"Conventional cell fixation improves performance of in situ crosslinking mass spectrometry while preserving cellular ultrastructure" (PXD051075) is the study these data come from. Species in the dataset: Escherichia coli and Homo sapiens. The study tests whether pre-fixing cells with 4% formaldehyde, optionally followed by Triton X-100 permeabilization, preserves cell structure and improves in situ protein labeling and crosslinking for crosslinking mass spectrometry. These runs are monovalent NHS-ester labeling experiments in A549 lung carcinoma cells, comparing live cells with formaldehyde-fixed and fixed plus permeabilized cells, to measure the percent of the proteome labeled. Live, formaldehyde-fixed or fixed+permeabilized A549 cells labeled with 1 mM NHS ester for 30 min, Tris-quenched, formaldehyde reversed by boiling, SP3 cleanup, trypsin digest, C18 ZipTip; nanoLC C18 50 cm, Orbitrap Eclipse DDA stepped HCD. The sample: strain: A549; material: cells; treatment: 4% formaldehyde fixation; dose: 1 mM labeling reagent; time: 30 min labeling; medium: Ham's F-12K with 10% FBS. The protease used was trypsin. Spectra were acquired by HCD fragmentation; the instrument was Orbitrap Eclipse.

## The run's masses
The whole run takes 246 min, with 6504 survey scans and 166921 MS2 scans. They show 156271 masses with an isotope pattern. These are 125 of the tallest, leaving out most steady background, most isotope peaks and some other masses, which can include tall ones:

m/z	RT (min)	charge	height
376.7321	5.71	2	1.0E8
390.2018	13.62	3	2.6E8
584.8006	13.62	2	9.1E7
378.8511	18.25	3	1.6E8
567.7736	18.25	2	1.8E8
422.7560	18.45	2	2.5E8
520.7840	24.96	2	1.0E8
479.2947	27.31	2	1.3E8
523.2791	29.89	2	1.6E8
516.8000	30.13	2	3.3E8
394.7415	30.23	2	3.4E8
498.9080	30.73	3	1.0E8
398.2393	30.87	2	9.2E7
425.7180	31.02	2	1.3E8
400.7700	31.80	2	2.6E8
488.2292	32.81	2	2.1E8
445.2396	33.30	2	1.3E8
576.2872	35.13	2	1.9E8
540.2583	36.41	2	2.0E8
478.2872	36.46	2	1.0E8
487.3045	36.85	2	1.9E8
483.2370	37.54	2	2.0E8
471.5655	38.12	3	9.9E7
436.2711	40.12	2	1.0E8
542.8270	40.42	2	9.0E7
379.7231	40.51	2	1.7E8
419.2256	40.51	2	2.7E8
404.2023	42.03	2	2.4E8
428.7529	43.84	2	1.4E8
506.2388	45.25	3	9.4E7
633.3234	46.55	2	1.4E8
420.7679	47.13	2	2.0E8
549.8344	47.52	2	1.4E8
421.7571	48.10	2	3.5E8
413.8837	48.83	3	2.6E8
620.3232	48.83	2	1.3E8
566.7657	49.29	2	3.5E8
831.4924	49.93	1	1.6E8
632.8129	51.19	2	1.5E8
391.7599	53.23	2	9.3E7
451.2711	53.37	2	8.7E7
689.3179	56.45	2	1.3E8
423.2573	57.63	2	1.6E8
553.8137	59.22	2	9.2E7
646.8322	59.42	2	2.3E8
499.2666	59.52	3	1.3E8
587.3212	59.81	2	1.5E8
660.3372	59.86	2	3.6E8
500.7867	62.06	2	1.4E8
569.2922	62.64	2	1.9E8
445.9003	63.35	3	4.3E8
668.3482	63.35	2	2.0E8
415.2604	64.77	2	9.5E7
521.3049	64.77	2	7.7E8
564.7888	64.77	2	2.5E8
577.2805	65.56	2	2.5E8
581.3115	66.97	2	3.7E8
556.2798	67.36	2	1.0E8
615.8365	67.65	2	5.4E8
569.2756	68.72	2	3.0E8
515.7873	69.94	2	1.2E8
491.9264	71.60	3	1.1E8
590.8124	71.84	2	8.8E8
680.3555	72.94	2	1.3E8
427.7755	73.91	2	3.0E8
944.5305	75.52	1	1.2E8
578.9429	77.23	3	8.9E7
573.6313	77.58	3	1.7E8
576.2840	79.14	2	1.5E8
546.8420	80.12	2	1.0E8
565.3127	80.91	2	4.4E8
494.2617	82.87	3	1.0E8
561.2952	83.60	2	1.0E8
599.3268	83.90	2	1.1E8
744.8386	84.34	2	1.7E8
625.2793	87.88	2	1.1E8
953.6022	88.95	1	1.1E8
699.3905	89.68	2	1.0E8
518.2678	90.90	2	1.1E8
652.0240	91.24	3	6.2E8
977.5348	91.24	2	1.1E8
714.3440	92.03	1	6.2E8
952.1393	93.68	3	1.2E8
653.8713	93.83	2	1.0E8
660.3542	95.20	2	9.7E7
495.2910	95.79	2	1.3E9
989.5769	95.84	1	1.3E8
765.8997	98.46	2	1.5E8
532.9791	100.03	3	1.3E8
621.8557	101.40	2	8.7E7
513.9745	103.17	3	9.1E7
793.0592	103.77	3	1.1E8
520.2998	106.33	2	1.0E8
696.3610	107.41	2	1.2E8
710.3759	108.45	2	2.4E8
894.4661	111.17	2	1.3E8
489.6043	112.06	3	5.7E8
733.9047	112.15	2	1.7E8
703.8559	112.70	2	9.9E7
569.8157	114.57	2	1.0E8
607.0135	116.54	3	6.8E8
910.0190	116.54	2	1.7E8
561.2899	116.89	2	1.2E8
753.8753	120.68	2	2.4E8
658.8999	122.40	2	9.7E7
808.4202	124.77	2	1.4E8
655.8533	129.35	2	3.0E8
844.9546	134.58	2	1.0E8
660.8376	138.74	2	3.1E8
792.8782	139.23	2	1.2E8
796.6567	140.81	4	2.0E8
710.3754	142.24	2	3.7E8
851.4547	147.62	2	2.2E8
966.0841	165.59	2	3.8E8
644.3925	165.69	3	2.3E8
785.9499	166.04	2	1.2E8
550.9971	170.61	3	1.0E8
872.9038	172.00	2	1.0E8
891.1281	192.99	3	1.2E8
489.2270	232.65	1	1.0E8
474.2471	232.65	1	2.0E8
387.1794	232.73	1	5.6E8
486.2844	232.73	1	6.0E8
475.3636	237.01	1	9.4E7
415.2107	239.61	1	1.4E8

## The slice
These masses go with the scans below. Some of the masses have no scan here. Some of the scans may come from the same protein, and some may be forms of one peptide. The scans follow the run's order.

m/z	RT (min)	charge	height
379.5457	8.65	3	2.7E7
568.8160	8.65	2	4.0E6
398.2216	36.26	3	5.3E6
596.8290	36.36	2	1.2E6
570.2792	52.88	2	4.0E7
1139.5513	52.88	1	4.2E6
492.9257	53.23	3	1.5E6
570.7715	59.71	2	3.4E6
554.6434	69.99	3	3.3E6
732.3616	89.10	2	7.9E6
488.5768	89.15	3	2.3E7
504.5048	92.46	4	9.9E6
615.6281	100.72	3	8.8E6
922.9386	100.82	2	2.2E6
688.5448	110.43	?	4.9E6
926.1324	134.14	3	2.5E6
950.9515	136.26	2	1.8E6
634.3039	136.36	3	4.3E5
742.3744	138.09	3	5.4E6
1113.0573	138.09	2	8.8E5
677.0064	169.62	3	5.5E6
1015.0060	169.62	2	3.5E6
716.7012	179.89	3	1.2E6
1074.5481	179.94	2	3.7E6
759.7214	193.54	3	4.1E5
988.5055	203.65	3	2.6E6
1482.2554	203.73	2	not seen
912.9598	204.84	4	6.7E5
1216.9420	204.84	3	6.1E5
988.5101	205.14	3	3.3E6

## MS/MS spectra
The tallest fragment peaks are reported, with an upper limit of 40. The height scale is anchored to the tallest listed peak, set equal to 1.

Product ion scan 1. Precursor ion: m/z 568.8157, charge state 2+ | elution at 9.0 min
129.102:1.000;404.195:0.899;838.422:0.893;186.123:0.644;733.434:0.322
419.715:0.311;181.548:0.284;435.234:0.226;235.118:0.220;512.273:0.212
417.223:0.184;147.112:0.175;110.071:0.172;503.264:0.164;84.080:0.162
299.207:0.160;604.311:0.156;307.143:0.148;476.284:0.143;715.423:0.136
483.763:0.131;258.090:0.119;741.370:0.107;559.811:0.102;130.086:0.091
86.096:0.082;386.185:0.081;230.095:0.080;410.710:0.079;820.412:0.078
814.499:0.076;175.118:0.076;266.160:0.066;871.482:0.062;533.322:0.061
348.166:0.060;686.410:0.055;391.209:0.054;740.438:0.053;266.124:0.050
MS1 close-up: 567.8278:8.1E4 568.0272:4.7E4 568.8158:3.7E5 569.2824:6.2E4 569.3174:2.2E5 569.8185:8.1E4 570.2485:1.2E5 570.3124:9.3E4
Likeliest peptide: IGKPHTVPC(+57.02)K (confidence 99%)
Marked peaks: y1 = 147.112 | y2 = 307.143 | y3 = 404.195 | y4 = 503.264 | y5 = 604.311 | y6 = 741.370 | y7 = 838.422 | y7++ = 419.715 | y8++ = 483.763 | y9++ = 512.273 | b3 = 299.207 | b5 = 533.322 | b7 = 733.434 | y1-H2O = 129.102 | y1-NH3 = 130.086 | y3-H2O = 386.185 | y7-H2O = 820.412 | y7-H2O++ = 410.710 | b7-H2O = 715.423 | precursor-H2O++ = 559.811 | internal GK = 186.123 | internal PC(+57.02)-CO = 230.095 | internal PH = 235.118 | internal PC(+57.02) = 258.090 | internal PHTV = 435.234 | imm(K-NH3) = 84.080 | imm(L/I) = 86.096 | imm(H) = 110.071

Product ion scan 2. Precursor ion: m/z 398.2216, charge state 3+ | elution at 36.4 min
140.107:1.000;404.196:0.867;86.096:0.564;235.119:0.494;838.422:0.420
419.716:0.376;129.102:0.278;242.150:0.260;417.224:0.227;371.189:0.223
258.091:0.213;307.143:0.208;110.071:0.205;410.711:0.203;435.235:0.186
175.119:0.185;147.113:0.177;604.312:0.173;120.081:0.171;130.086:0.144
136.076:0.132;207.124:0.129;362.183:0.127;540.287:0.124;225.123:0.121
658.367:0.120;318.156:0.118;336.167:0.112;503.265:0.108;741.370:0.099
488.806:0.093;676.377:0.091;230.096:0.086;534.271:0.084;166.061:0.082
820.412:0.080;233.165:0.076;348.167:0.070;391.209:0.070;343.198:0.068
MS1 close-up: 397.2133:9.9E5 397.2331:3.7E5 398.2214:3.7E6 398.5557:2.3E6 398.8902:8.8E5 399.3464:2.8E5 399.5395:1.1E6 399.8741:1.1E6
Compared with scan 1, this peptide measures about 56.03 Da heavier. Shared peaks include scan 1's y1, y2, y3, y4, y5, y6, y7 and y7++. Shifted by that mass, divided by the ion's charge: scan 1's y9++ to 540.287.
Likeliest peptide: IGK(+56.03)PHTVPC(+57.02)K (confidence 90%)
Marked peaks: y1 = 147.113 | y2 = 307.143 | y3 = 404.196 | y4 = 503.265 | y5 = 604.312 | y6 = 741.370 | y6++ = 371.189 | y7 = 838.422 | y7++ = 419.716 | y9++ = 540.287 | y1-H2O = 129.102 | y1-NH3 = 130.086 | y6-H2O++ = 362.183 | y7-H2O = 820.412 | y7-H2O++ = 410.711 | internal PH-CO = 207.124 | internal PC(+57.02)-CO = 230.096 | internal PH = 235.119 | internal GK(+56.03) = 242.150 | internal PC(+57.02) = 258.091 | internal PHT-H2O = 318.156 | internal PHT = 336.167 | internal PHTV = 435.235 | imm(L/I) = 86.096 | imm(H) = 110.071

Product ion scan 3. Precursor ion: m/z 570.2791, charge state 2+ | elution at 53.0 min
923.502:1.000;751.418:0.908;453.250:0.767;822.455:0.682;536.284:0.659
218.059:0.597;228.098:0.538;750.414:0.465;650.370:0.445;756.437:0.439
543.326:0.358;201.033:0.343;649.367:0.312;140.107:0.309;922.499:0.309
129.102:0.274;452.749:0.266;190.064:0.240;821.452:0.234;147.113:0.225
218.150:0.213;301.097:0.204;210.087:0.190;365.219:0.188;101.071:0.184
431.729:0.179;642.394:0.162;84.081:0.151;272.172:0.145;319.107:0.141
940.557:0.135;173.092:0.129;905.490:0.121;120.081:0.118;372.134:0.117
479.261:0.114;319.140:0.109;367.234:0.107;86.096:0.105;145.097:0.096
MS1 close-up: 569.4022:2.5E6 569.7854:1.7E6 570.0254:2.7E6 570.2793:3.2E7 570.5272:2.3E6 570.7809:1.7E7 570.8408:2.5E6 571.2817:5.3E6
Likeliest peptide: GC(+57.02)TATLGNFAK (confidence 99%)
Marked peaks: y1 = 147.113 | y2 = 218.150 | y3 = 365.219 | y4 = 479.261 | y5 = 536.284 | y6 = 649.367 | y7 = 750.414 | y8 = 821.452 | y9 = 922.499 | b2 = 218.059 | b3 = 319.107 | y1-H2O = 129.102 | y9-H2O++ = 452.749 | b3-H2O = 301.097 | b4-H2O = 372.134 | a2 = 190.064 | internal GNF = 319.140 | imm(K-NH3) = 84.081 | imm(L/I) = 86.096 | imm(F) = 120.081

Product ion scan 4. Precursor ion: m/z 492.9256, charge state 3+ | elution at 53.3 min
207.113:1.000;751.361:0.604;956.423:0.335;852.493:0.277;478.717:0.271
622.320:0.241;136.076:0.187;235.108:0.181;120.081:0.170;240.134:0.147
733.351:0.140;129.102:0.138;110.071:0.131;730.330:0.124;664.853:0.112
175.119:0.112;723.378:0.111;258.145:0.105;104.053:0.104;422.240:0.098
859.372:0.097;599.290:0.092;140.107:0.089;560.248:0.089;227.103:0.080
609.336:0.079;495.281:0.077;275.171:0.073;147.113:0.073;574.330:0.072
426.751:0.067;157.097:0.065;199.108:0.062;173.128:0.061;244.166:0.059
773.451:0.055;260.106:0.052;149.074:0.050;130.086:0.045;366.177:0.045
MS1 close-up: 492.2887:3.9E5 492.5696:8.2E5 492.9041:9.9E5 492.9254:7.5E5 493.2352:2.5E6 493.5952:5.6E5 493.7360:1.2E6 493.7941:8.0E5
Likeliest peptide: MQVEHPEK(+56.03)AVPR (confidence 35%) / other (confidence 65%)
Marked peaks: y1 = 175.119 | y7 = 852.493 | y7++ = 426.751 | y8++ = 495.281 | y10++ = 609.336 | b2 = 260.106 | y11-NH3++ = 664.853 | imm(M) = 104.053 | imm(H) = 110.071

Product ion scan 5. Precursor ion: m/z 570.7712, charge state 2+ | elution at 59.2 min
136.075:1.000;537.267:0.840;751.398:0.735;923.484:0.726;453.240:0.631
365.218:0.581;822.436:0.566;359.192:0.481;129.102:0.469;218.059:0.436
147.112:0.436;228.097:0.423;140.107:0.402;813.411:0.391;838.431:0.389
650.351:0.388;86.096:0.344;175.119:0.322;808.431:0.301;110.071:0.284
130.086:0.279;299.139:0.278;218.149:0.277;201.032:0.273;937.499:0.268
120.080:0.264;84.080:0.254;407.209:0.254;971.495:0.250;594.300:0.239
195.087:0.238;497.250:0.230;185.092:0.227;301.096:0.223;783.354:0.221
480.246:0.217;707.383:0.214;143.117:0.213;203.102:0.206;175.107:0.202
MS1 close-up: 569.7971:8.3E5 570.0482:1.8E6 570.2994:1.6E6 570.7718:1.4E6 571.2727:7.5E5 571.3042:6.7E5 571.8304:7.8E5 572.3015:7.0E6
Compared with scan 3, the neutral mass is about 0.98 Da heavier. Recurring here: scan 3's b2, y1, y2 and y3. Shifted by that mass: that scan's y4 to 480.246, y5 to 537.267, y6 to 650.351, y7 to 751.398, y8 to 822.436.
Likeliest peptide: GC(+57.02)TATLGN(+0.98)FAK (confidence 99%)
Marked peaks: y1 = 147.112 | y2 = 218.149 | y3 = 365.218 | y4 = 480.246 | y5 = 537.267 | y6 = 650.351 | y7 = 751.398 | y8 = 822.436 | y9 = 923.484 | b2 = 218.059 | y1-H2O = 129.102 | y1-NH3 = 130.086 | y9-H2O++ = 453.240 | b3-H2O = 301.096 | imm(K-NH3) = 84.080 | imm(L/I) = 86.096 | imm(F) = 120.080

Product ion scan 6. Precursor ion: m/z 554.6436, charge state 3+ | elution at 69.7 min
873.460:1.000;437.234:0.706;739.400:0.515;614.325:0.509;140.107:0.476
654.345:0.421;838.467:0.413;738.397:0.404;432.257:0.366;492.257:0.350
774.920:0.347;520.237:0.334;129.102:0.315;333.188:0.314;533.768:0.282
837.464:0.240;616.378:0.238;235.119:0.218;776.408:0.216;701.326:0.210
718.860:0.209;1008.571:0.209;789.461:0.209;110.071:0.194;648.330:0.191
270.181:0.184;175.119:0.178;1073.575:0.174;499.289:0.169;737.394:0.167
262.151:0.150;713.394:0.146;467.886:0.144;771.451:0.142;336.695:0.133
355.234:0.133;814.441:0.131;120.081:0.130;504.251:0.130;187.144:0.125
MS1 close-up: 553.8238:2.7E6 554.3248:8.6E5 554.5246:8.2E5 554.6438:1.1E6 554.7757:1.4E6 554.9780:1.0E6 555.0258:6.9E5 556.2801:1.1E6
Compared with scan 2, this peptide measures about 469.27 Da heavier. Shifted by that mass, divided by the ion's charge: scan 2's y1 to 616.378 (y5 here), y2 to 776.408 (y6 here), y3 to 873.460 (y7 here), y5 to 1073.575 (y9 here), y7++ to 654.345 (y11++ here).
Likeliest peptide: IGK(+56.03)PHTVPC(+57.02)K(+56.03)VTGR (confidence 90%)
Marked peaks: y1 = 175.119 | y3 = 333.188 | y4 = 432.257 | y5 = 616.378 | y6 = 776.408 | y7 = 873.460 | y7++ = 437.234 | y9 = 1073.575 | y11++ = 654.345 | y13++ = 774.920 | b3 = 355.234 | b7 = 789.461 | b6-H2O++ = 336.695 | b7-H2O = 771.451 | internal PH = 235.119 | imm(H) = 110.071

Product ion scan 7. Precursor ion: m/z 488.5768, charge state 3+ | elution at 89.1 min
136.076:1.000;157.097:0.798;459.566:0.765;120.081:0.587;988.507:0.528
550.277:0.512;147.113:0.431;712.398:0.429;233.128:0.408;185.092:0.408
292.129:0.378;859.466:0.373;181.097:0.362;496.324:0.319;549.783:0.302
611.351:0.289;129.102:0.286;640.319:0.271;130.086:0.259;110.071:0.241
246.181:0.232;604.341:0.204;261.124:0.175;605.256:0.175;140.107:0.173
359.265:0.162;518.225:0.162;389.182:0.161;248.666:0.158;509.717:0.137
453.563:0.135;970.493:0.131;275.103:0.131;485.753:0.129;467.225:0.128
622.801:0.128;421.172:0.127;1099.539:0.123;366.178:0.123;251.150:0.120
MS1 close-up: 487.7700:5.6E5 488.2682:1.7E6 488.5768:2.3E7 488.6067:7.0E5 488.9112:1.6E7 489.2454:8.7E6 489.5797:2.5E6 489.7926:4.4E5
Likeliest peptide: SPYQEFTDHLVK (confidence 99%)
Marked peaks: y1 = 147.113 | y2 = 246.181 | y3 = 359.265 | y4 = 496.324 | y4++ = 248.666 | y5 = 611.351 | y6 = 712.398 | y7 = 859.466 | y8 = 988.507 | y10++ = 640.319 | y11+++ = 459.566 | b2 = 185.092 | b5 = 605.256 | y1-H2O = 129.102 | y1-NH3 = 130.086 | y8-H2O = 970.493 | y8-H2O++ = 485.753 | y9-NH3 = 1099.539 | y9-H2O++ = 549.783 | y9-NH3++ = 550.277 | a2 = 157.097 | internal PY-CO = 233.128 | internal HL = 251.150 | internal PY = 261.124 | internal YQ = 292.129 | internal DHL = 366.178 | internal PYQ = 389.182 | internal YQE = 421.172 | internal TDHL = 467.225 | internal PYQE = 518.225 | imm(H) = 110.071 | imm(F) = 120.081 | imm(Y) = 136.076

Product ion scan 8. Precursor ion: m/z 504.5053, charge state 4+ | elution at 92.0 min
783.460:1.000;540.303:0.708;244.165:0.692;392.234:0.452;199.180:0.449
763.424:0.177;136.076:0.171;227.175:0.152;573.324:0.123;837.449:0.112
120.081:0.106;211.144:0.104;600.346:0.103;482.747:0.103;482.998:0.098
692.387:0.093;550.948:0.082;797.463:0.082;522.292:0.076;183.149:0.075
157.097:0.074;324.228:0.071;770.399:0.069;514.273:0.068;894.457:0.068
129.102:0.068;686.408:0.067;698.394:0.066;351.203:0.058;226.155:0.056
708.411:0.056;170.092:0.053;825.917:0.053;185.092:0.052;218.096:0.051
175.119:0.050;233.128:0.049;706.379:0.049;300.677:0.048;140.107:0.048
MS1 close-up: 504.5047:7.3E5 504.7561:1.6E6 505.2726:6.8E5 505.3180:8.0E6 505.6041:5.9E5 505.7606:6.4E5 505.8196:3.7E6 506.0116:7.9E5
Likeliest peptide: SPYQEFTDHLVK(+56.03)THTR (confidence 40%) / other (confidence 60%)
Marked peaks: y1 = 175.119 | y4 = 514.273 | y5 = 698.394 | y6 = 797.463 | y12++ = 770.399 | y15++++ = 482.747 | b2 = 185.092 | y13-NH3++ = 825.917 | a2 = 157.097 | imm(F) = 120.081 | imm(Y) = 136.076 | y15++++ isotope = 482.998

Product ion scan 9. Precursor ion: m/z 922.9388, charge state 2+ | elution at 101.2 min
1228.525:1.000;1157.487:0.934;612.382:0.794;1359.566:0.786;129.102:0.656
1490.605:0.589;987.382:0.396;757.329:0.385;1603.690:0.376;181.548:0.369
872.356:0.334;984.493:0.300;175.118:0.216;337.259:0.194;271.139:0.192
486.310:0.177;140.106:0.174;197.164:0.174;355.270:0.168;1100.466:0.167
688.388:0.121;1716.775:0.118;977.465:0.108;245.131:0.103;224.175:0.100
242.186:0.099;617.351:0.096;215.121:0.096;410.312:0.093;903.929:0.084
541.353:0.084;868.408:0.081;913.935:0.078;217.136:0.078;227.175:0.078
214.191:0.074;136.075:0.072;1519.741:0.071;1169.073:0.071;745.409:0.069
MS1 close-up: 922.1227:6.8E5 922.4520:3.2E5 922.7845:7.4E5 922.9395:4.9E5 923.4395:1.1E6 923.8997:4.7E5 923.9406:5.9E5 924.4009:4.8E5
Likeliest peptide: KLLMMAGIDDC(+57.02)YTSAR (confidence 99%)
Marked peaks: y1 = 175.118 | y6 = 757.329 | y7 = 872.356 | y8 = 987.382 | y9 = 1100.466 | y10 = 1157.487 | y11 = 1228.525 | y12 = 1359.566 | y13 = 1490.605 | y14 = 1603.690 | y15 = 1716.775 | b2 = 242.186 | b3 = 355.270 | b4 = 486.310 | b5 = 617.351 | b6 = 688.388 | b7 = 745.409 | b2-H2O = 224.175 | b3-H2O = 337.259 | a2 = 214.191 | precursor-H2O++ = 913.935 | internal LM-CO = 217.136 | internal LL = 227.175 | internal LM = 245.131 | imm(Y) = 136.075

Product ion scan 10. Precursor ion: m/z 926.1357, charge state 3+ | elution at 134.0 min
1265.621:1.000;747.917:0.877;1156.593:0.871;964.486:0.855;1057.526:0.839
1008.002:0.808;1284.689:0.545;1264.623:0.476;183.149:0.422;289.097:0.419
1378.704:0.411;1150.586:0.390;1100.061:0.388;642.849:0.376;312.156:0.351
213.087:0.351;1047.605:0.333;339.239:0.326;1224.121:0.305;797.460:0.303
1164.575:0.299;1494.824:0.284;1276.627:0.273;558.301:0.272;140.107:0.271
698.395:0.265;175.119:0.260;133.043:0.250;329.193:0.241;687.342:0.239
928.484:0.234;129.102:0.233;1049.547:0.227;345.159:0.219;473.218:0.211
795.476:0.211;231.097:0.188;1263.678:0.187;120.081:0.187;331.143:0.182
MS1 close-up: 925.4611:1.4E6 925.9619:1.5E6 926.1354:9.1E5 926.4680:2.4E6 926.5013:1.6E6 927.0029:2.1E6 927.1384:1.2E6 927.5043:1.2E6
Likeliest peptide: ETVFTK(+56.03)SPYQEFTDHLVK(+56.03)THTR (confidence 90%)
Marked peaks: y1 = 175.119 | y5 = 698.395 | y6 = 797.460 | y8 = 1047.605 | y10 = 1263.678 | y15++ = 964.486 | y16++ = 1008.002 | y17++ = 1100.061 | y18++ = 1150.586 | y19++ = 1224.121 | b2 = 231.097 | b2-H2O = 213.087 | b3-H2O = 312.156 | b8-H2O = 928.484 | imm(F) = 120.081

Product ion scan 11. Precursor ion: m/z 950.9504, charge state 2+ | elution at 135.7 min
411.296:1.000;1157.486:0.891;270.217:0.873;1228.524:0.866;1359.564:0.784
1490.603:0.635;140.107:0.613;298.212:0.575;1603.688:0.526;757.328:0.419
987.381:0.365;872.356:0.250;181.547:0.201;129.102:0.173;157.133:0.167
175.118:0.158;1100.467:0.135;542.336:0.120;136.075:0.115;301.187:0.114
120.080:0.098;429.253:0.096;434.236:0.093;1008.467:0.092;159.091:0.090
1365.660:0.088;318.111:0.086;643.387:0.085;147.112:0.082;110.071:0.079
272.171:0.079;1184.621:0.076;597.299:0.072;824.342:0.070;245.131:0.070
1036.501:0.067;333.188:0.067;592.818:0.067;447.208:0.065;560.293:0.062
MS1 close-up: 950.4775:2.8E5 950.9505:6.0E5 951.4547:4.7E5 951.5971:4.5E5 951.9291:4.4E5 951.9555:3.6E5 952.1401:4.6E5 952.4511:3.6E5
Compared with scan 9, the neutral mass is about 56.02 Da heavier. Shared peaks include that scan's y7, y8, y9, y10, y11, y12, y13 and y14. Moved by the same mass: scan 9's b2 to 298.212, b3 to 411.296, b4 to 542.336.
Likeliest peptide: K(+56.03)LLMMAGIDDC(+57.02)YTSAR (confidence 85%) / (+56.03)-KLLMMAGIDDC(+57.02)YTSAR (confidence 5%)
Marked peaks under the best match: y1 = 175.118 | y3 = 333.188 | y4 = 434.236 | y5 = 597.299 | y6 = 757.328 | y7 = 872.356 | y8 = 987.381 | y9 = 1100.467 | y10 = 1157.486 | y11 = 1228.524 | y12 = 1359.564 | y13 = 1490.603 | y14 = 1603.688 | b2 = 298.212 | b3 = 411.296 | b4 = 542.336 | a1 = 157.133 | a2 = 270.217 | internal LM = 245.131 | internal LMMA = 447.208 | imm(Y) = 136.075

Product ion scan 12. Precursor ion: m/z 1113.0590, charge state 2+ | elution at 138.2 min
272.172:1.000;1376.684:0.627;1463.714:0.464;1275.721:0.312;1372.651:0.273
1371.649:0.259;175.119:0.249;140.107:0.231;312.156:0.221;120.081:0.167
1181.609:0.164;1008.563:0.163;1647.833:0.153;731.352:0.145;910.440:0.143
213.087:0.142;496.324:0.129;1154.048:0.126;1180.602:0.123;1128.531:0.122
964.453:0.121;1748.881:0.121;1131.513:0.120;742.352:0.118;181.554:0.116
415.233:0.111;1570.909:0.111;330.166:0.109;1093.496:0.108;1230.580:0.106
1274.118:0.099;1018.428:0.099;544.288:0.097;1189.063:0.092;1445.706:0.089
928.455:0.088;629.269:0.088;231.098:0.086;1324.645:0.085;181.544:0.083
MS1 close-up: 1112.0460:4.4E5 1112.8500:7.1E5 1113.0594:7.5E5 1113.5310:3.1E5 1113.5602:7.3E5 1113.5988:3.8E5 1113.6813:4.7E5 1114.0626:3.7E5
Likeliest peptide: ETVFTK(+56.03)SPYQEFTDHLVK (confidence 40%) / other (confidence 60%)
Marked peaks: y4 = 496.324 | y11 = 1376.684 | y12 = 1463.714 | y13 = 1647.833 | y14 = 1748.881 | b2 = 231.098 | b3 = 330.166 | y12-H2O = 1445.706 | b2-H2O = 213.087 | b3-H2O = 312.156 | imm(F) = 120.081

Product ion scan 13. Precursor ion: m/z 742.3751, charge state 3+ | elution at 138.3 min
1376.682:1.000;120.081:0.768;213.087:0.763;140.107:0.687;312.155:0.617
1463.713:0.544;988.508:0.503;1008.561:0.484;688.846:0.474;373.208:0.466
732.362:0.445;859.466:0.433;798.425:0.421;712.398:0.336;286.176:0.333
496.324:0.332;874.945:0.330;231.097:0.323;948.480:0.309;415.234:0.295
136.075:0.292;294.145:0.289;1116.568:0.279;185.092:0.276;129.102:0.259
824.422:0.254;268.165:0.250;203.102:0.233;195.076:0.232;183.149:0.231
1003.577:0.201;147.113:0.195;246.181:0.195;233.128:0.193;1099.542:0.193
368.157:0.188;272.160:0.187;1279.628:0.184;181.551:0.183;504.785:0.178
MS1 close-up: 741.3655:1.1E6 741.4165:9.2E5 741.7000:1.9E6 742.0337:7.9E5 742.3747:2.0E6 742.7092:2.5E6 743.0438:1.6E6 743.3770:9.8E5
Compared with scan 10, this peptide measures about 551.28 Da lighter. The peaks in common include scan 10's b2. Shifted by that mass, divided by the ion's charge: scan 10's y5 to 147.113 (y1 here), y6 to 246.181 (y2 here), y8 to 496.324 (y4 here), y10 to 712.398 (y6 here), y15++ to 688.846 (y11++ here).
Likeliest peptide: ETVFTK(+56.03)SPYQEFTDHLVK (confidence 90%)
Marked peaks: y1 = 147.113 | y2 = 246.181 | y4 = 496.324 | y6 = 712.398 | y7 = 859.466 | y8 = 988.508 | y9 = 1116.568 | y10 = 1279.628 | y11 = 1376.682 | y11++ = 688.846 | y12 = 1463.713 | y12++ = 732.362 | y13++ = 824.422 | y14++ = 874.945 | y15++ = 948.480 | b2 = 231.097 | y1-H2O = 129.102 | y9-NH3 = 1099.542 | b2-H2O = 213.087 | b3-H2O = 312.155 | a2 = 203.102 | internal SP = 185.092 | internal TK(+56.03)-H2O = 268.165 | internal K(+56.03)S = 272.160 | internal TK(+56.03) = 286.176 | internal TK(+56.03)S = 373.208 | imm(F) = 120.081 | imm(Y) = 136.075

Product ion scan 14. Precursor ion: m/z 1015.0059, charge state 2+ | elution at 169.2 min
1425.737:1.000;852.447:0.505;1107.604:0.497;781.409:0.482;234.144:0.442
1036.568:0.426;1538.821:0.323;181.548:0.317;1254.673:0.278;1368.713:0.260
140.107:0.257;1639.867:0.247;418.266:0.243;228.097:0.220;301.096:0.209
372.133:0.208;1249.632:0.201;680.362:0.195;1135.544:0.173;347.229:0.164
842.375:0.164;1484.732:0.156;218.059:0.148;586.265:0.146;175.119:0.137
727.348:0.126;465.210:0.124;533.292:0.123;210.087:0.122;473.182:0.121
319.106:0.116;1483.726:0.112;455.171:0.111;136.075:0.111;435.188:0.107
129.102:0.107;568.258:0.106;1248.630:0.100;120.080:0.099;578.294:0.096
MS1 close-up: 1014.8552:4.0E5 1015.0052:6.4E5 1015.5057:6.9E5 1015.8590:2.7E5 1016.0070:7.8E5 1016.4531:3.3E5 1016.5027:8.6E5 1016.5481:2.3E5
Relative to scan 3, the neutral mass is about 889.45 Da heavier. The peaks in common include that scan's b2 and b3. Moved by the same mass: that scan's y1 to 1036.568 (y9 here), y2 to 1107.604 (y10 here), y3 to 1254.673 (y11 here), y4 to 1368.713 (y12 here), y5 to 1425.737 (y13 here).
Likeliest peptide: GC(+57.02)TATLGNFAK(+56.03)ATFDAISK (confidence 90%)
Marked peaks: y2 = 234.144 | y3 = 347.229 | y4 = 418.266 | y5 = 533.292 | y6 = 680.362 | y7 = 781.409 | y8 = 852.447 | y9 = 1036.568 | y10 = 1107.604 | y11 = 1254.673 | y12 = 1368.713 | y13 = 1425.737 | y14 = 1538.821 | y15 = 1639.867 | b2 = 218.059 | b3 = 319.106 | y1-H2O = 129.102 | b3-H2O = 301.096 | b4-H2O = 372.133 | b5-H2O = 473.182 | b6-H2O = 586.265 | internal ATFD = 435.188 | imm(F) = 120.080

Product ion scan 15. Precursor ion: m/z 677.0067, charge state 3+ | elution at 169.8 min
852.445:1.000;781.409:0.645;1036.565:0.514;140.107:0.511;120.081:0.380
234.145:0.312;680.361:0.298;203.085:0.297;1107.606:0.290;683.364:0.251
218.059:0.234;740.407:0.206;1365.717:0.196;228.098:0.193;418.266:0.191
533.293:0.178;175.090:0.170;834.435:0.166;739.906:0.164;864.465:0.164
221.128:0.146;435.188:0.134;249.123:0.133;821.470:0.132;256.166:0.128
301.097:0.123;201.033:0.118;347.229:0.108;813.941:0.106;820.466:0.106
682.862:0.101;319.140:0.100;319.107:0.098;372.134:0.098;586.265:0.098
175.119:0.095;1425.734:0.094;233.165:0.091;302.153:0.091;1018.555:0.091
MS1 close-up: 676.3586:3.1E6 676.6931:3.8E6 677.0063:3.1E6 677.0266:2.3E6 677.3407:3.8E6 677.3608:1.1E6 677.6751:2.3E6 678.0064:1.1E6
The same neutral mass as scan 14, at another charge. The peaks in common include that scan's y4, y5, y6, y7, y8, y9, y10 and y13.
Likeliest peptide: GC(+57.02)TATLGNFAK(+56.03)ATFDAISK (confidence 90%)
Marked peaks: y2 = 234.145 | y3 = 347.229 | y4 = 418.266 | y5 = 533.293 | y6 = 680.361 | y7 = 781.409 | y8 = 852.445 | y9 = 1036.565 | y10 = 1107.606 | y13 = 1425.734 | b2 = 218.059 | b3 = 319.107 | y8-H2O = 834.435 | y9-H2O = 1018.555 | b3-H2O = 301.097 | b4-H2O = 372.134 | b6-H2O = 586.265 | internal TF-CO = 221.128 | internal TF = 249.123 | internal AK(+56.03) = 256.166 | internal GNF = 319.140 | internal ATFD = 435.188 | imm(F) = 120.081

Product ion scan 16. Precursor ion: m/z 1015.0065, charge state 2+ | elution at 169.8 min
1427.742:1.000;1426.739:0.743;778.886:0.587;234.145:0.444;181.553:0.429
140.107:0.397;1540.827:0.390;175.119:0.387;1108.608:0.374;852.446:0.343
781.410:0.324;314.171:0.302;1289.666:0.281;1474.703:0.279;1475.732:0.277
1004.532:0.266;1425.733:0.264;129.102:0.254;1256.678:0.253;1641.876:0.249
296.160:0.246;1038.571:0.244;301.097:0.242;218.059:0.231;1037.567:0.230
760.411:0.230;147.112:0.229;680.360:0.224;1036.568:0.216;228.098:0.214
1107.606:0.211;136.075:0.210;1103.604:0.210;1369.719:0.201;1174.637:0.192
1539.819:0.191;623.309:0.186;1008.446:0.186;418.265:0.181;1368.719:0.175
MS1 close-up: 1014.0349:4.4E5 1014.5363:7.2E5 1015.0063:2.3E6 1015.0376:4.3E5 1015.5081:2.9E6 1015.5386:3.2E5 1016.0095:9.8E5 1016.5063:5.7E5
Same neutral mass as scan 15, in a different charge state and at about the same time. Shared peaks include that scan's y2, y4, y6, y7, y8, y9, y10 and y13.
Likeliest peptide: GC(+57.02)TATLGNFAK(+56.03)ATFDAISK (confidence 90%)
Marked peaks: y1 = 147.112 | y2 = 234.145 | y4 = 418.265 | y6 = 680.360 | y7 = 781.410 | y8 = 852.446 | y9 = 1036.568 | y10 = 1107.606 | y12 = 1368.719 | y13 = 1425.733 | b2 = 218.059 | y1-H2O = 129.102 | b3-H2O = 301.097 | y9 isotope = 1037.567 | y9 2nd isotope = 1038.571 | y12 isotope = 1369.719

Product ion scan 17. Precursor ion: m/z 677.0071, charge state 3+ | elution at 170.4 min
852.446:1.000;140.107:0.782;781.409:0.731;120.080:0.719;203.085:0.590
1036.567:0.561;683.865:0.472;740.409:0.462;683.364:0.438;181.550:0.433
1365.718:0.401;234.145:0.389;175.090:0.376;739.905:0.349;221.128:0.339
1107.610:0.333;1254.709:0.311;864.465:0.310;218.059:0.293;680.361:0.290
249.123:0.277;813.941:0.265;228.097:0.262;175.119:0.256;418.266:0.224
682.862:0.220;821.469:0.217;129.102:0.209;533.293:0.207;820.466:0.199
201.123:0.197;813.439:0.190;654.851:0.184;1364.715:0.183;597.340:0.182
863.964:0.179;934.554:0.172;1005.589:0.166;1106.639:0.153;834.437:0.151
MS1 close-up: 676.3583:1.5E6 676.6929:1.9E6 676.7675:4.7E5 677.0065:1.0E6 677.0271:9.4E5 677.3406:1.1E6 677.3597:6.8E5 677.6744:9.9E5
Same neutral mass as scan 16, in a different charge state. Recurring here: that scan's b2, y2, y4, y6, y7, y8, y9 and y10.
Likeliest peptide: GC(+57.02)TATLGNFAK(+56.03)ATFDAISK (confidence 90%)
Marked peaks: y2 = 234.145 | y4 = 418.266 | y5 = 533.293 | y6 = 680.361 | y7 = 781.409 | y8 = 852.446 | y9 = 1036.567 | y10 = 1107.610 | b2 = 218.059 | y1-H2O = 129.102 | y4-NH3++ = 201.123 | y8-H2O = 834.437 | imm(F) = 120.080

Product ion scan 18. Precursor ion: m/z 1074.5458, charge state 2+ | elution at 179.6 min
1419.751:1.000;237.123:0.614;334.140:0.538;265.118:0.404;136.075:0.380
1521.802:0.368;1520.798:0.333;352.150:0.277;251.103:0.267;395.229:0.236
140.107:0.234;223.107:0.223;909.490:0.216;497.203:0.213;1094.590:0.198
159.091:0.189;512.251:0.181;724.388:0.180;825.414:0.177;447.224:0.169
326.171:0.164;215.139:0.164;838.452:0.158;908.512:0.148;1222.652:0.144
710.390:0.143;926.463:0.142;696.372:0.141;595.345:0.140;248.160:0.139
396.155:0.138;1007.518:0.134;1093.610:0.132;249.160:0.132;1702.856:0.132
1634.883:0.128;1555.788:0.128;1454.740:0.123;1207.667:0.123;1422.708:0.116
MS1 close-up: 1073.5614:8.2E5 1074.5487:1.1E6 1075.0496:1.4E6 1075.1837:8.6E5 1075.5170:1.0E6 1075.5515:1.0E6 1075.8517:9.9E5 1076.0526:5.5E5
Likeliest peptide: TYSYLTPDLWK(+56.03)ETVFTK (confidence 90%)
Marked peaks: y2 = 248.160 | y3 = 395.229 | y5 = 595.345 | y6 = 724.388 | y7 = 908.512 | y8 = 1094.590 | y9 = 1207.667 | y11 = 1419.751 | y12 = 1520.798 | b2 = 265.118 | b3 = 352.150 | b3-H2O = 334.140 | b4-H2O = 497.203 | a2 = 237.123 | internal LT = 215.139 | internal YS-CO = 223.107 | internal YS = 251.103 | internal PDL = 326.171 | internal PDLW = 512.251 | internal PDLWK(+56.03) = 696.372 | internal PDLWK(+56.03)E = 825.414 | imm(Y) = 136.075 | imm(W) = 159.091 | y12 isotope = 1521.802

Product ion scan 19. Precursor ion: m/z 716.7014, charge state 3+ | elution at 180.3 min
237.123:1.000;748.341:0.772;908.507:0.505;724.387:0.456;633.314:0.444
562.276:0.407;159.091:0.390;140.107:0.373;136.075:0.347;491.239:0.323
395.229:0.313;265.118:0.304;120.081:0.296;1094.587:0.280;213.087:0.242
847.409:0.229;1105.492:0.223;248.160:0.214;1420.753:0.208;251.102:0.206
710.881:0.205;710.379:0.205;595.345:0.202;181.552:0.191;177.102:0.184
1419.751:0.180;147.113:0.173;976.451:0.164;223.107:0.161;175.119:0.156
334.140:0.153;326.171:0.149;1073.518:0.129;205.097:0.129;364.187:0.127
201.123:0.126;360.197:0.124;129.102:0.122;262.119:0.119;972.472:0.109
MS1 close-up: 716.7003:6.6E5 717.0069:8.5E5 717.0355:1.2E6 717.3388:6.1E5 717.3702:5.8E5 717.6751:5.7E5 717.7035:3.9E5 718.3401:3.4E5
Same neutral mass as scan 18, at another charge. Recurring here: that scan's b2, y2, y3, y5, y6, y7, y8 and y11.
Likeliest peptide: TYSYLTPDLWK(+56.03)ETVFTK (confidence 90%)
Marked peaks: y1 = 147.113 | y2 = 248.160 | y3 = 395.229 | y5 = 595.345 | y6 = 724.387 | y7 = 908.507 | y8 = 1094.587 | y11 = 1419.751 | y11++ = 710.379 | b2 = 265.118 | y1-H2O = 129.102 | b3-H2O = 334.140 | a2 = 237.123 | internal TV = 201.123 | internal PD = 213.087 | internal YS-CO = 223.107 | internal YS = 251.102 | internal PDL = 326.171 | internal SYL = 364.187 | imm(F) = 120.081 | imm(Y) = 136.075 | imm(W) = 159.091 | y11++ isotope = 710.881 | y11 isotope = 1420.753

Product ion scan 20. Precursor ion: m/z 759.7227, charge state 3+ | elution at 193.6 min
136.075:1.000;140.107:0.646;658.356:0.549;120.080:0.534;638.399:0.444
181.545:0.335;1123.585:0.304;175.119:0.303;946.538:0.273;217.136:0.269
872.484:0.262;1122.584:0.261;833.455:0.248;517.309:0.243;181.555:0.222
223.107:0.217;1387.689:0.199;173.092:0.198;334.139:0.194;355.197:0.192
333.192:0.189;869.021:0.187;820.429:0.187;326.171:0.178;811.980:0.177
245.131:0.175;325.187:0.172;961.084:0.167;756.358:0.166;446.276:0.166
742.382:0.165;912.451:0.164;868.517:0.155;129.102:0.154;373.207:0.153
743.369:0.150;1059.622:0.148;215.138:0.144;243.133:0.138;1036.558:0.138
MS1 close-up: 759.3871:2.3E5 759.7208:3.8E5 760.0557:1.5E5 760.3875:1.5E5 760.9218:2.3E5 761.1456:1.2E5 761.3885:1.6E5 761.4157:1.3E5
Likeliest peptide: ATFDAISK(+56.03)TYSYLTPDLWK picked at isotope +1 (confidence 40%) / other (confidence 60%)
Marked peaks: y2 = 333.192 | y3 = 446.276 | y5 = 658.356 | y7 = 872.484 | y9 = 1122.584 | b2 = 173.092 | y1-H2O = 129.102 | y6-NH3 = 742.382 | y13-H2O++ = 820.429 | internal PDL = 326.171 | internal FDA = 334.139 | internal SK(+56.03)T-H2O = 355.197 | internal SK(+56.03)T = 373.207 | imm(F) = 120.080 | imm(Y) = 136.075 | y9 isotope = 1123.585

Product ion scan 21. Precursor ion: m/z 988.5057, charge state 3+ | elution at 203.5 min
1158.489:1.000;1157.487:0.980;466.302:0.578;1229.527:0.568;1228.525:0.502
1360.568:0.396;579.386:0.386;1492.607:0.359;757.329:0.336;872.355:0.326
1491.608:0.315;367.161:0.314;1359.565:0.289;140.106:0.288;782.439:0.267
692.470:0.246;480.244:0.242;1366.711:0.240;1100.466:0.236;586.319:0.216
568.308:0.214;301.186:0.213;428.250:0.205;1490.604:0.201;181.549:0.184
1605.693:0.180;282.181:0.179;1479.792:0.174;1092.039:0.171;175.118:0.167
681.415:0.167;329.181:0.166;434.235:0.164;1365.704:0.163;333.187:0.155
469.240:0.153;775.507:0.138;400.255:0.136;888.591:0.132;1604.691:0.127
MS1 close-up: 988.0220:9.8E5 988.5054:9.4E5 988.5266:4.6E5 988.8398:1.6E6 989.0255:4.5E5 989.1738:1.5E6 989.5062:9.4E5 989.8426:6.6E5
Compared with scan 11, the neutral mass is about 1062.61 Da heavier. Shared peaks include that scan's y4, y6, y7, y9, y10, y11, y12 and y13.
Likeliest peptide: GTGIVSAPVPK(+56.03)K(+56.03)LLMMAGIDDC(+57.02)YTSAR (confidence 90%)
Marked peaks: y1 = 175.118 | y3 = 333.187 | y4 = 434.235 | y6 = 757.329 | y7 = 872.355 | y9 = 1100.466 | y10 = 1157.487 | y11 = 1228.525 | y12 = 1359.565 | y13 = 1490.604 | b4 = 329.181 | b5 = 428.250 | b7 = 586.319 | b9 = 782.439 | y24-H2O++ = 1365.704 | b7-H2O = 568.308 | a4 = 301.186 | a5 = 400.255 | internal PK(+56.03)K(+56.03) = 466.302 | internal PK(+56.03)K(+56.03)L = 579.386 | internal PK(+56.03)K(+56.03)LL = 692.470 | internal PVPK(+56.03)K(+56.03)L = 775.507 | y10 isotope = 1158.489 | y11 isotope = 1229.527 | y12 isotope = 1360.568 | y13 isotope = 1491.608 | y13 2nd isotope = 1492.607

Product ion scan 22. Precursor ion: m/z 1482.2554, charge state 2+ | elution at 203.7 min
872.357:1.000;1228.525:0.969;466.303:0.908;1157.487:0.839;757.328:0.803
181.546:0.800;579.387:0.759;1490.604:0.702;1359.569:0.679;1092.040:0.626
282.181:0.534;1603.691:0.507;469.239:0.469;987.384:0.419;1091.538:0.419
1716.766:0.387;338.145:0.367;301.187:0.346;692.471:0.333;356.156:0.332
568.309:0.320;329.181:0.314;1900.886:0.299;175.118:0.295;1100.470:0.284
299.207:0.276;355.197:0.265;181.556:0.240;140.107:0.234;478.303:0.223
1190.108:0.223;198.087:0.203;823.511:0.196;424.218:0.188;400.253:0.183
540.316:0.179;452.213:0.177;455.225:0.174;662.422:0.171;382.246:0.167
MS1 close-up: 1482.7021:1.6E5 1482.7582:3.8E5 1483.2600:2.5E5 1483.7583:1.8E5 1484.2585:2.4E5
Same neutral mass as scan 21, at another charge and at about the same time. The peaks in common include that scan's y1, y6, y7, y9, y10, y11, y12 and y13.
Likeliest peptide: GTGIVSAPVPK(+56.03)K(+56.03)LLMMAGIDDC(+57.02)YTSAR (confidence 90%)
Marked peaks: y1 = 175.118 | y6 = 757.328 | y7 = 872.357 | y8 = 987.384 | y9 = 1100.470 | y10 = 1157.487 | y11 = 1228.525 | y12 = 1359.569 | y13 = 1490.604 | y14 = 1603.691 | y15 = 1716.766 | y16 = 1900.886 | y18++ = 1091.538 | b4 = 329.181 | b3-H2O = 198.087 | b7-H2O = 568.309 | a4 = 301.187 | internal PK(+56.03) = 282.181 | internal VSAP = 355.197 | internal PK(+56.03)K(+56.03) = 466.303 | internal PVPK(+56.03) = 478.303 | internal PK(+56.03)K(+56.03)L = 579.387 | internal PVPK(+56.03)K(+56.03) = 662.422 | internal PK(+56.03)K(+56.03)LL = 692.471 | internal PK(+56.03)K(+56.03)LLM = 823.511 | y18++ isotope = 1092.040

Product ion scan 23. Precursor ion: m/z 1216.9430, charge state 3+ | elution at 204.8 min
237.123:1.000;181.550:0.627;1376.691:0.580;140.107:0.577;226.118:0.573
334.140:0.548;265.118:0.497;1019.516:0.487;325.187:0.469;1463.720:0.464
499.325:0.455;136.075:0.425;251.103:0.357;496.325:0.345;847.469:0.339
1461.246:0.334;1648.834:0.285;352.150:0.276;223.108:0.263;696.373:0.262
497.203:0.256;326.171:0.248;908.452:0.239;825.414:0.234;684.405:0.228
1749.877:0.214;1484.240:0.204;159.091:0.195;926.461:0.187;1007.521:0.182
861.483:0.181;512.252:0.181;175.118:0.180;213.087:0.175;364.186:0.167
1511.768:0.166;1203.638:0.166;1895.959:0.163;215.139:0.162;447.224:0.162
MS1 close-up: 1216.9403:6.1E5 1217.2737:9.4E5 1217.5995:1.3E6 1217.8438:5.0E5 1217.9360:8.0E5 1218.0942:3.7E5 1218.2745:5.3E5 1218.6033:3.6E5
Likeliest peptide: TYSYLTPDLWK(+56.03)ETVFTK(+56.03)SPYQEFTDHLVK (confidence 30%) / other (confidence 70%)
Marked peaks: y4 = 496.325 | y11 = 1376.691 | y12 = 1463.720 | y15 = 1895.959 | b2 = 265.118 | b3 = 352.150 | b3-H2O = 334.140 | b4-H2O = 497.203 | a2 = 237.123 | internal PDL = 326.171 | internal SYL = 364.186 | internal PDLW = 512.252 | internal PDLWK(+56.03) = 696.373 | internal PDLWK(+56.03)E = 825.414 | imm(Y) = 136.075 | imm(W) = 159.091

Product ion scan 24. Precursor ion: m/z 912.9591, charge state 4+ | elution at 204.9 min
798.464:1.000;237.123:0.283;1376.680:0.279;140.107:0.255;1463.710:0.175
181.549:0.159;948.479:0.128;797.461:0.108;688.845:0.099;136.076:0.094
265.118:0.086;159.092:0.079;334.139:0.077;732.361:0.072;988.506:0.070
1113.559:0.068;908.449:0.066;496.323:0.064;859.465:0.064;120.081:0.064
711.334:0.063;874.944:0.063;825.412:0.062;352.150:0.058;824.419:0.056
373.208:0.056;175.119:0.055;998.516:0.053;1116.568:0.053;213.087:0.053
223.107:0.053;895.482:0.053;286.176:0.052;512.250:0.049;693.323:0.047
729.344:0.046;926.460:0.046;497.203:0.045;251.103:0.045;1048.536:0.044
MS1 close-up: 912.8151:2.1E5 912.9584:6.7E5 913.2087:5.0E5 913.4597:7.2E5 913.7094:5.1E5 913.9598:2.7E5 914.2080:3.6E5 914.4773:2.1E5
Likeliest peptide: TYSYLTPDLWK(+56.03)ETVFTK(+56.03)SPYQEFTDHLVK (confidence 40%) / other (confidence 60%)
Marked peaks: y4 = 496.323 | y7 = 859.465 | y8 = 988.506 | y9 = 1116.568 | y11 = 1376.680 | y11++ = 688.845 | y12 = 1463.710 | y12++ = 732.361 | y13++ = 824.419 | y14++ = 874.944 | y15++ = 948.479 | y17++ = 1048.536 | b2 = 265.118 | b3 = 352.150 | b6 = 729.344 | b3-H2O = 334.139 | b4-H2O = 497.203 | b6-H2O = 711.334 | a2 = 237.123 | precursor-H2O++++ = 908.449 | internal PD = 213.087 | internal YS-CO = 223.107 | internal YS = 251.103 | internal TK(+56.03) = 286.176 | internal TK(+56.03)S = 373.208 | internal PDLW = 512.250 | internal PDLWK(+56.03)E = 825.412 | imm(F) = 120.081 | imm(Y) = 136.076 | imm(W) = 159.092

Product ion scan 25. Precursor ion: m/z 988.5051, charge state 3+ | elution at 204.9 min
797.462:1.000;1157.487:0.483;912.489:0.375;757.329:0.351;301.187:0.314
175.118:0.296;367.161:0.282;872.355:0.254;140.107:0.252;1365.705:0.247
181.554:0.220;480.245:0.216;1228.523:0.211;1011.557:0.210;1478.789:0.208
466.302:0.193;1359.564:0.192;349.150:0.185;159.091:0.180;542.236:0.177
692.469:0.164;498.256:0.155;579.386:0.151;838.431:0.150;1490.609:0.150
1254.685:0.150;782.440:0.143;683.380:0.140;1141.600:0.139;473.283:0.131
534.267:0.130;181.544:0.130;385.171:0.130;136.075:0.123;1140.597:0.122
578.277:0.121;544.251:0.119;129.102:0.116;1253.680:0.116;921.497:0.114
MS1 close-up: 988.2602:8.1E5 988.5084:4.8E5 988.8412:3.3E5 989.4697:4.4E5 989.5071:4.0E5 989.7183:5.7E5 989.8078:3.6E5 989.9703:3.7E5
Likeliest peptide: GTGIVSAPVPK(+56.03)K(+56.03)LLMMAGIDDC(+57.02)YTSAR (confidence 40%) / other (confidence 60%)
Marked peaks: y1 = 175.118 | y6 = 757.329 | y7 = 872.355 | y10 = 1157.487 | y11 = 1228.523 | y12 = 1359.564 | y13 = 1490.609 | b9 = 782.440 | y24-H2O++ = 1365.705 | internal PK(+56.03)K(+56.03) = 466.302 | internal PK(+56.03)K(+56.03)L = 579.386 | internal PK(+56.03)K(+56.03)LL = 692.469 | imm(Y) = 136.075

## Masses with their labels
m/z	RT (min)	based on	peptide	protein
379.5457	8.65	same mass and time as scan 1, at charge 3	IGKPHTVPC(+57.02)K	RPS2
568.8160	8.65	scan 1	IGKPHTVPC(+57.02)K	RPS2
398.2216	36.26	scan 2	IGK(+56.03)PHTVPC(+57.02)K	RPS2
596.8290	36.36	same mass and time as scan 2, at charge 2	IGK(+56.03)PHTVPC(+57.02)K	RPS2
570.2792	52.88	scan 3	GC(+57.02)TATLGNFAK	RPS2
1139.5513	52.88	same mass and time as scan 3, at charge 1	GC(+57.02)TATLGNFAK	RPS2
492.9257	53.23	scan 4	MQVEHPEK(+56.03)AVPR (only a guess)	COLGALT1, if the peptide is right
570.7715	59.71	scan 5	GC(+57.02)TATLGN(+0.98)FAK	RPS2
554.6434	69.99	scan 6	IGK(+56.03)PHTVPC(+57.02)K(+56.03)VTGR	RPS2
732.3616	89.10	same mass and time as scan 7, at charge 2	SPYQEFTDHLVK	RPS2
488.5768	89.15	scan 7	SPYQEFTDHLVK	RPS2
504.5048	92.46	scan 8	SPYQEFTDHLVK(+56.03)THTR (only a guess)	RPS2, if the peptide is right
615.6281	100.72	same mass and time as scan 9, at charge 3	KLLMMAGIDDC(+57.02)YTSAR	RPS2
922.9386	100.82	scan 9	KLLMMAGIDDC(+57.02)YTSAR	RPS2
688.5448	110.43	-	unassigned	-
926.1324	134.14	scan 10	ETVFTK(+56.03)SPYQEFTDHLVK(+56.03)THTR	RPS2
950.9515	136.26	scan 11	K(+56.03)LLMMAGIDDC(+57.02)YTSAR (site uncertain)	RPS2
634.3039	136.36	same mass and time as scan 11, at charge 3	K(+56.03)LLMMAGIDDC(+57.02)YTSAR (site uncertain)	RPS2
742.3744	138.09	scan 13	ETVFTK(+56.03)SPYQEFTDHLVK	RPS2
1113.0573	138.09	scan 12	ETVFTK(+56.03)SPYQEFTDHLVK (only a guess)	RPS2, if the peptide is right
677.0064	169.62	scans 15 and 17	GC(+57.02)TATLGNFAK(+56.03)ATFDAISK	RPS2
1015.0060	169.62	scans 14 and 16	GC(+57.02)TATLGNFAK(+56.03)ATFDAISK	RPS2
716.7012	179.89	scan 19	TYSYLTPDLWK(+56.03)ETVFTK	RPS2
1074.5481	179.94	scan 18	TYSYLTPDLWK(+56.03)ETVFTK	RPS2
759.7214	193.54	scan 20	ATFDAISK(+56.03)TYSYLTPDLWK picked at isotope +1 (only a guess)	RPS2, if the peptide is right
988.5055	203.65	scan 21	GTGIVSAPVPK(+56.03)K(+56.03)LLMMAGIDDC(+57.02)YTSAR	RPS2
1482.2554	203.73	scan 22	GTGIVSAPVPK(+56.03)K(+56.03)LLMMAGIDDC(+57.02)YTSAR	RPS2
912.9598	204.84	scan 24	TYSYLTPDLWK(+56.03)ETVFTK(+56.03)SPYQEFTDHLVK (only a guess)	RPS2, if the peptide is right
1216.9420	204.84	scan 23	TYSYLTPDLWK(+56.03)ETVFTK(+56.03)SPYQEFTDHLVK (only a guess)	RPS2, if the peptide is right
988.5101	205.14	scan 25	GTGIVSAPVPK(+56.03)K(+56.03)LLMMAGIDDC(+57.02)YTSAR (only a guess)	RPS2, if the peptide is right

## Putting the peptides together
- Scans 1, 2, 3, 5, 6, 7, 9, 10, 11, 13, 14, 15, 16, 17, 18, 19, 21 and 22: 10 peptides of Small ribosomal subunit protein uS5 (RPS2, P15880). These scans cover residues 174-187 and 201-279 of its 293 residues. Scans 8, 12, 20, 23, 24 and 25 may belong here too.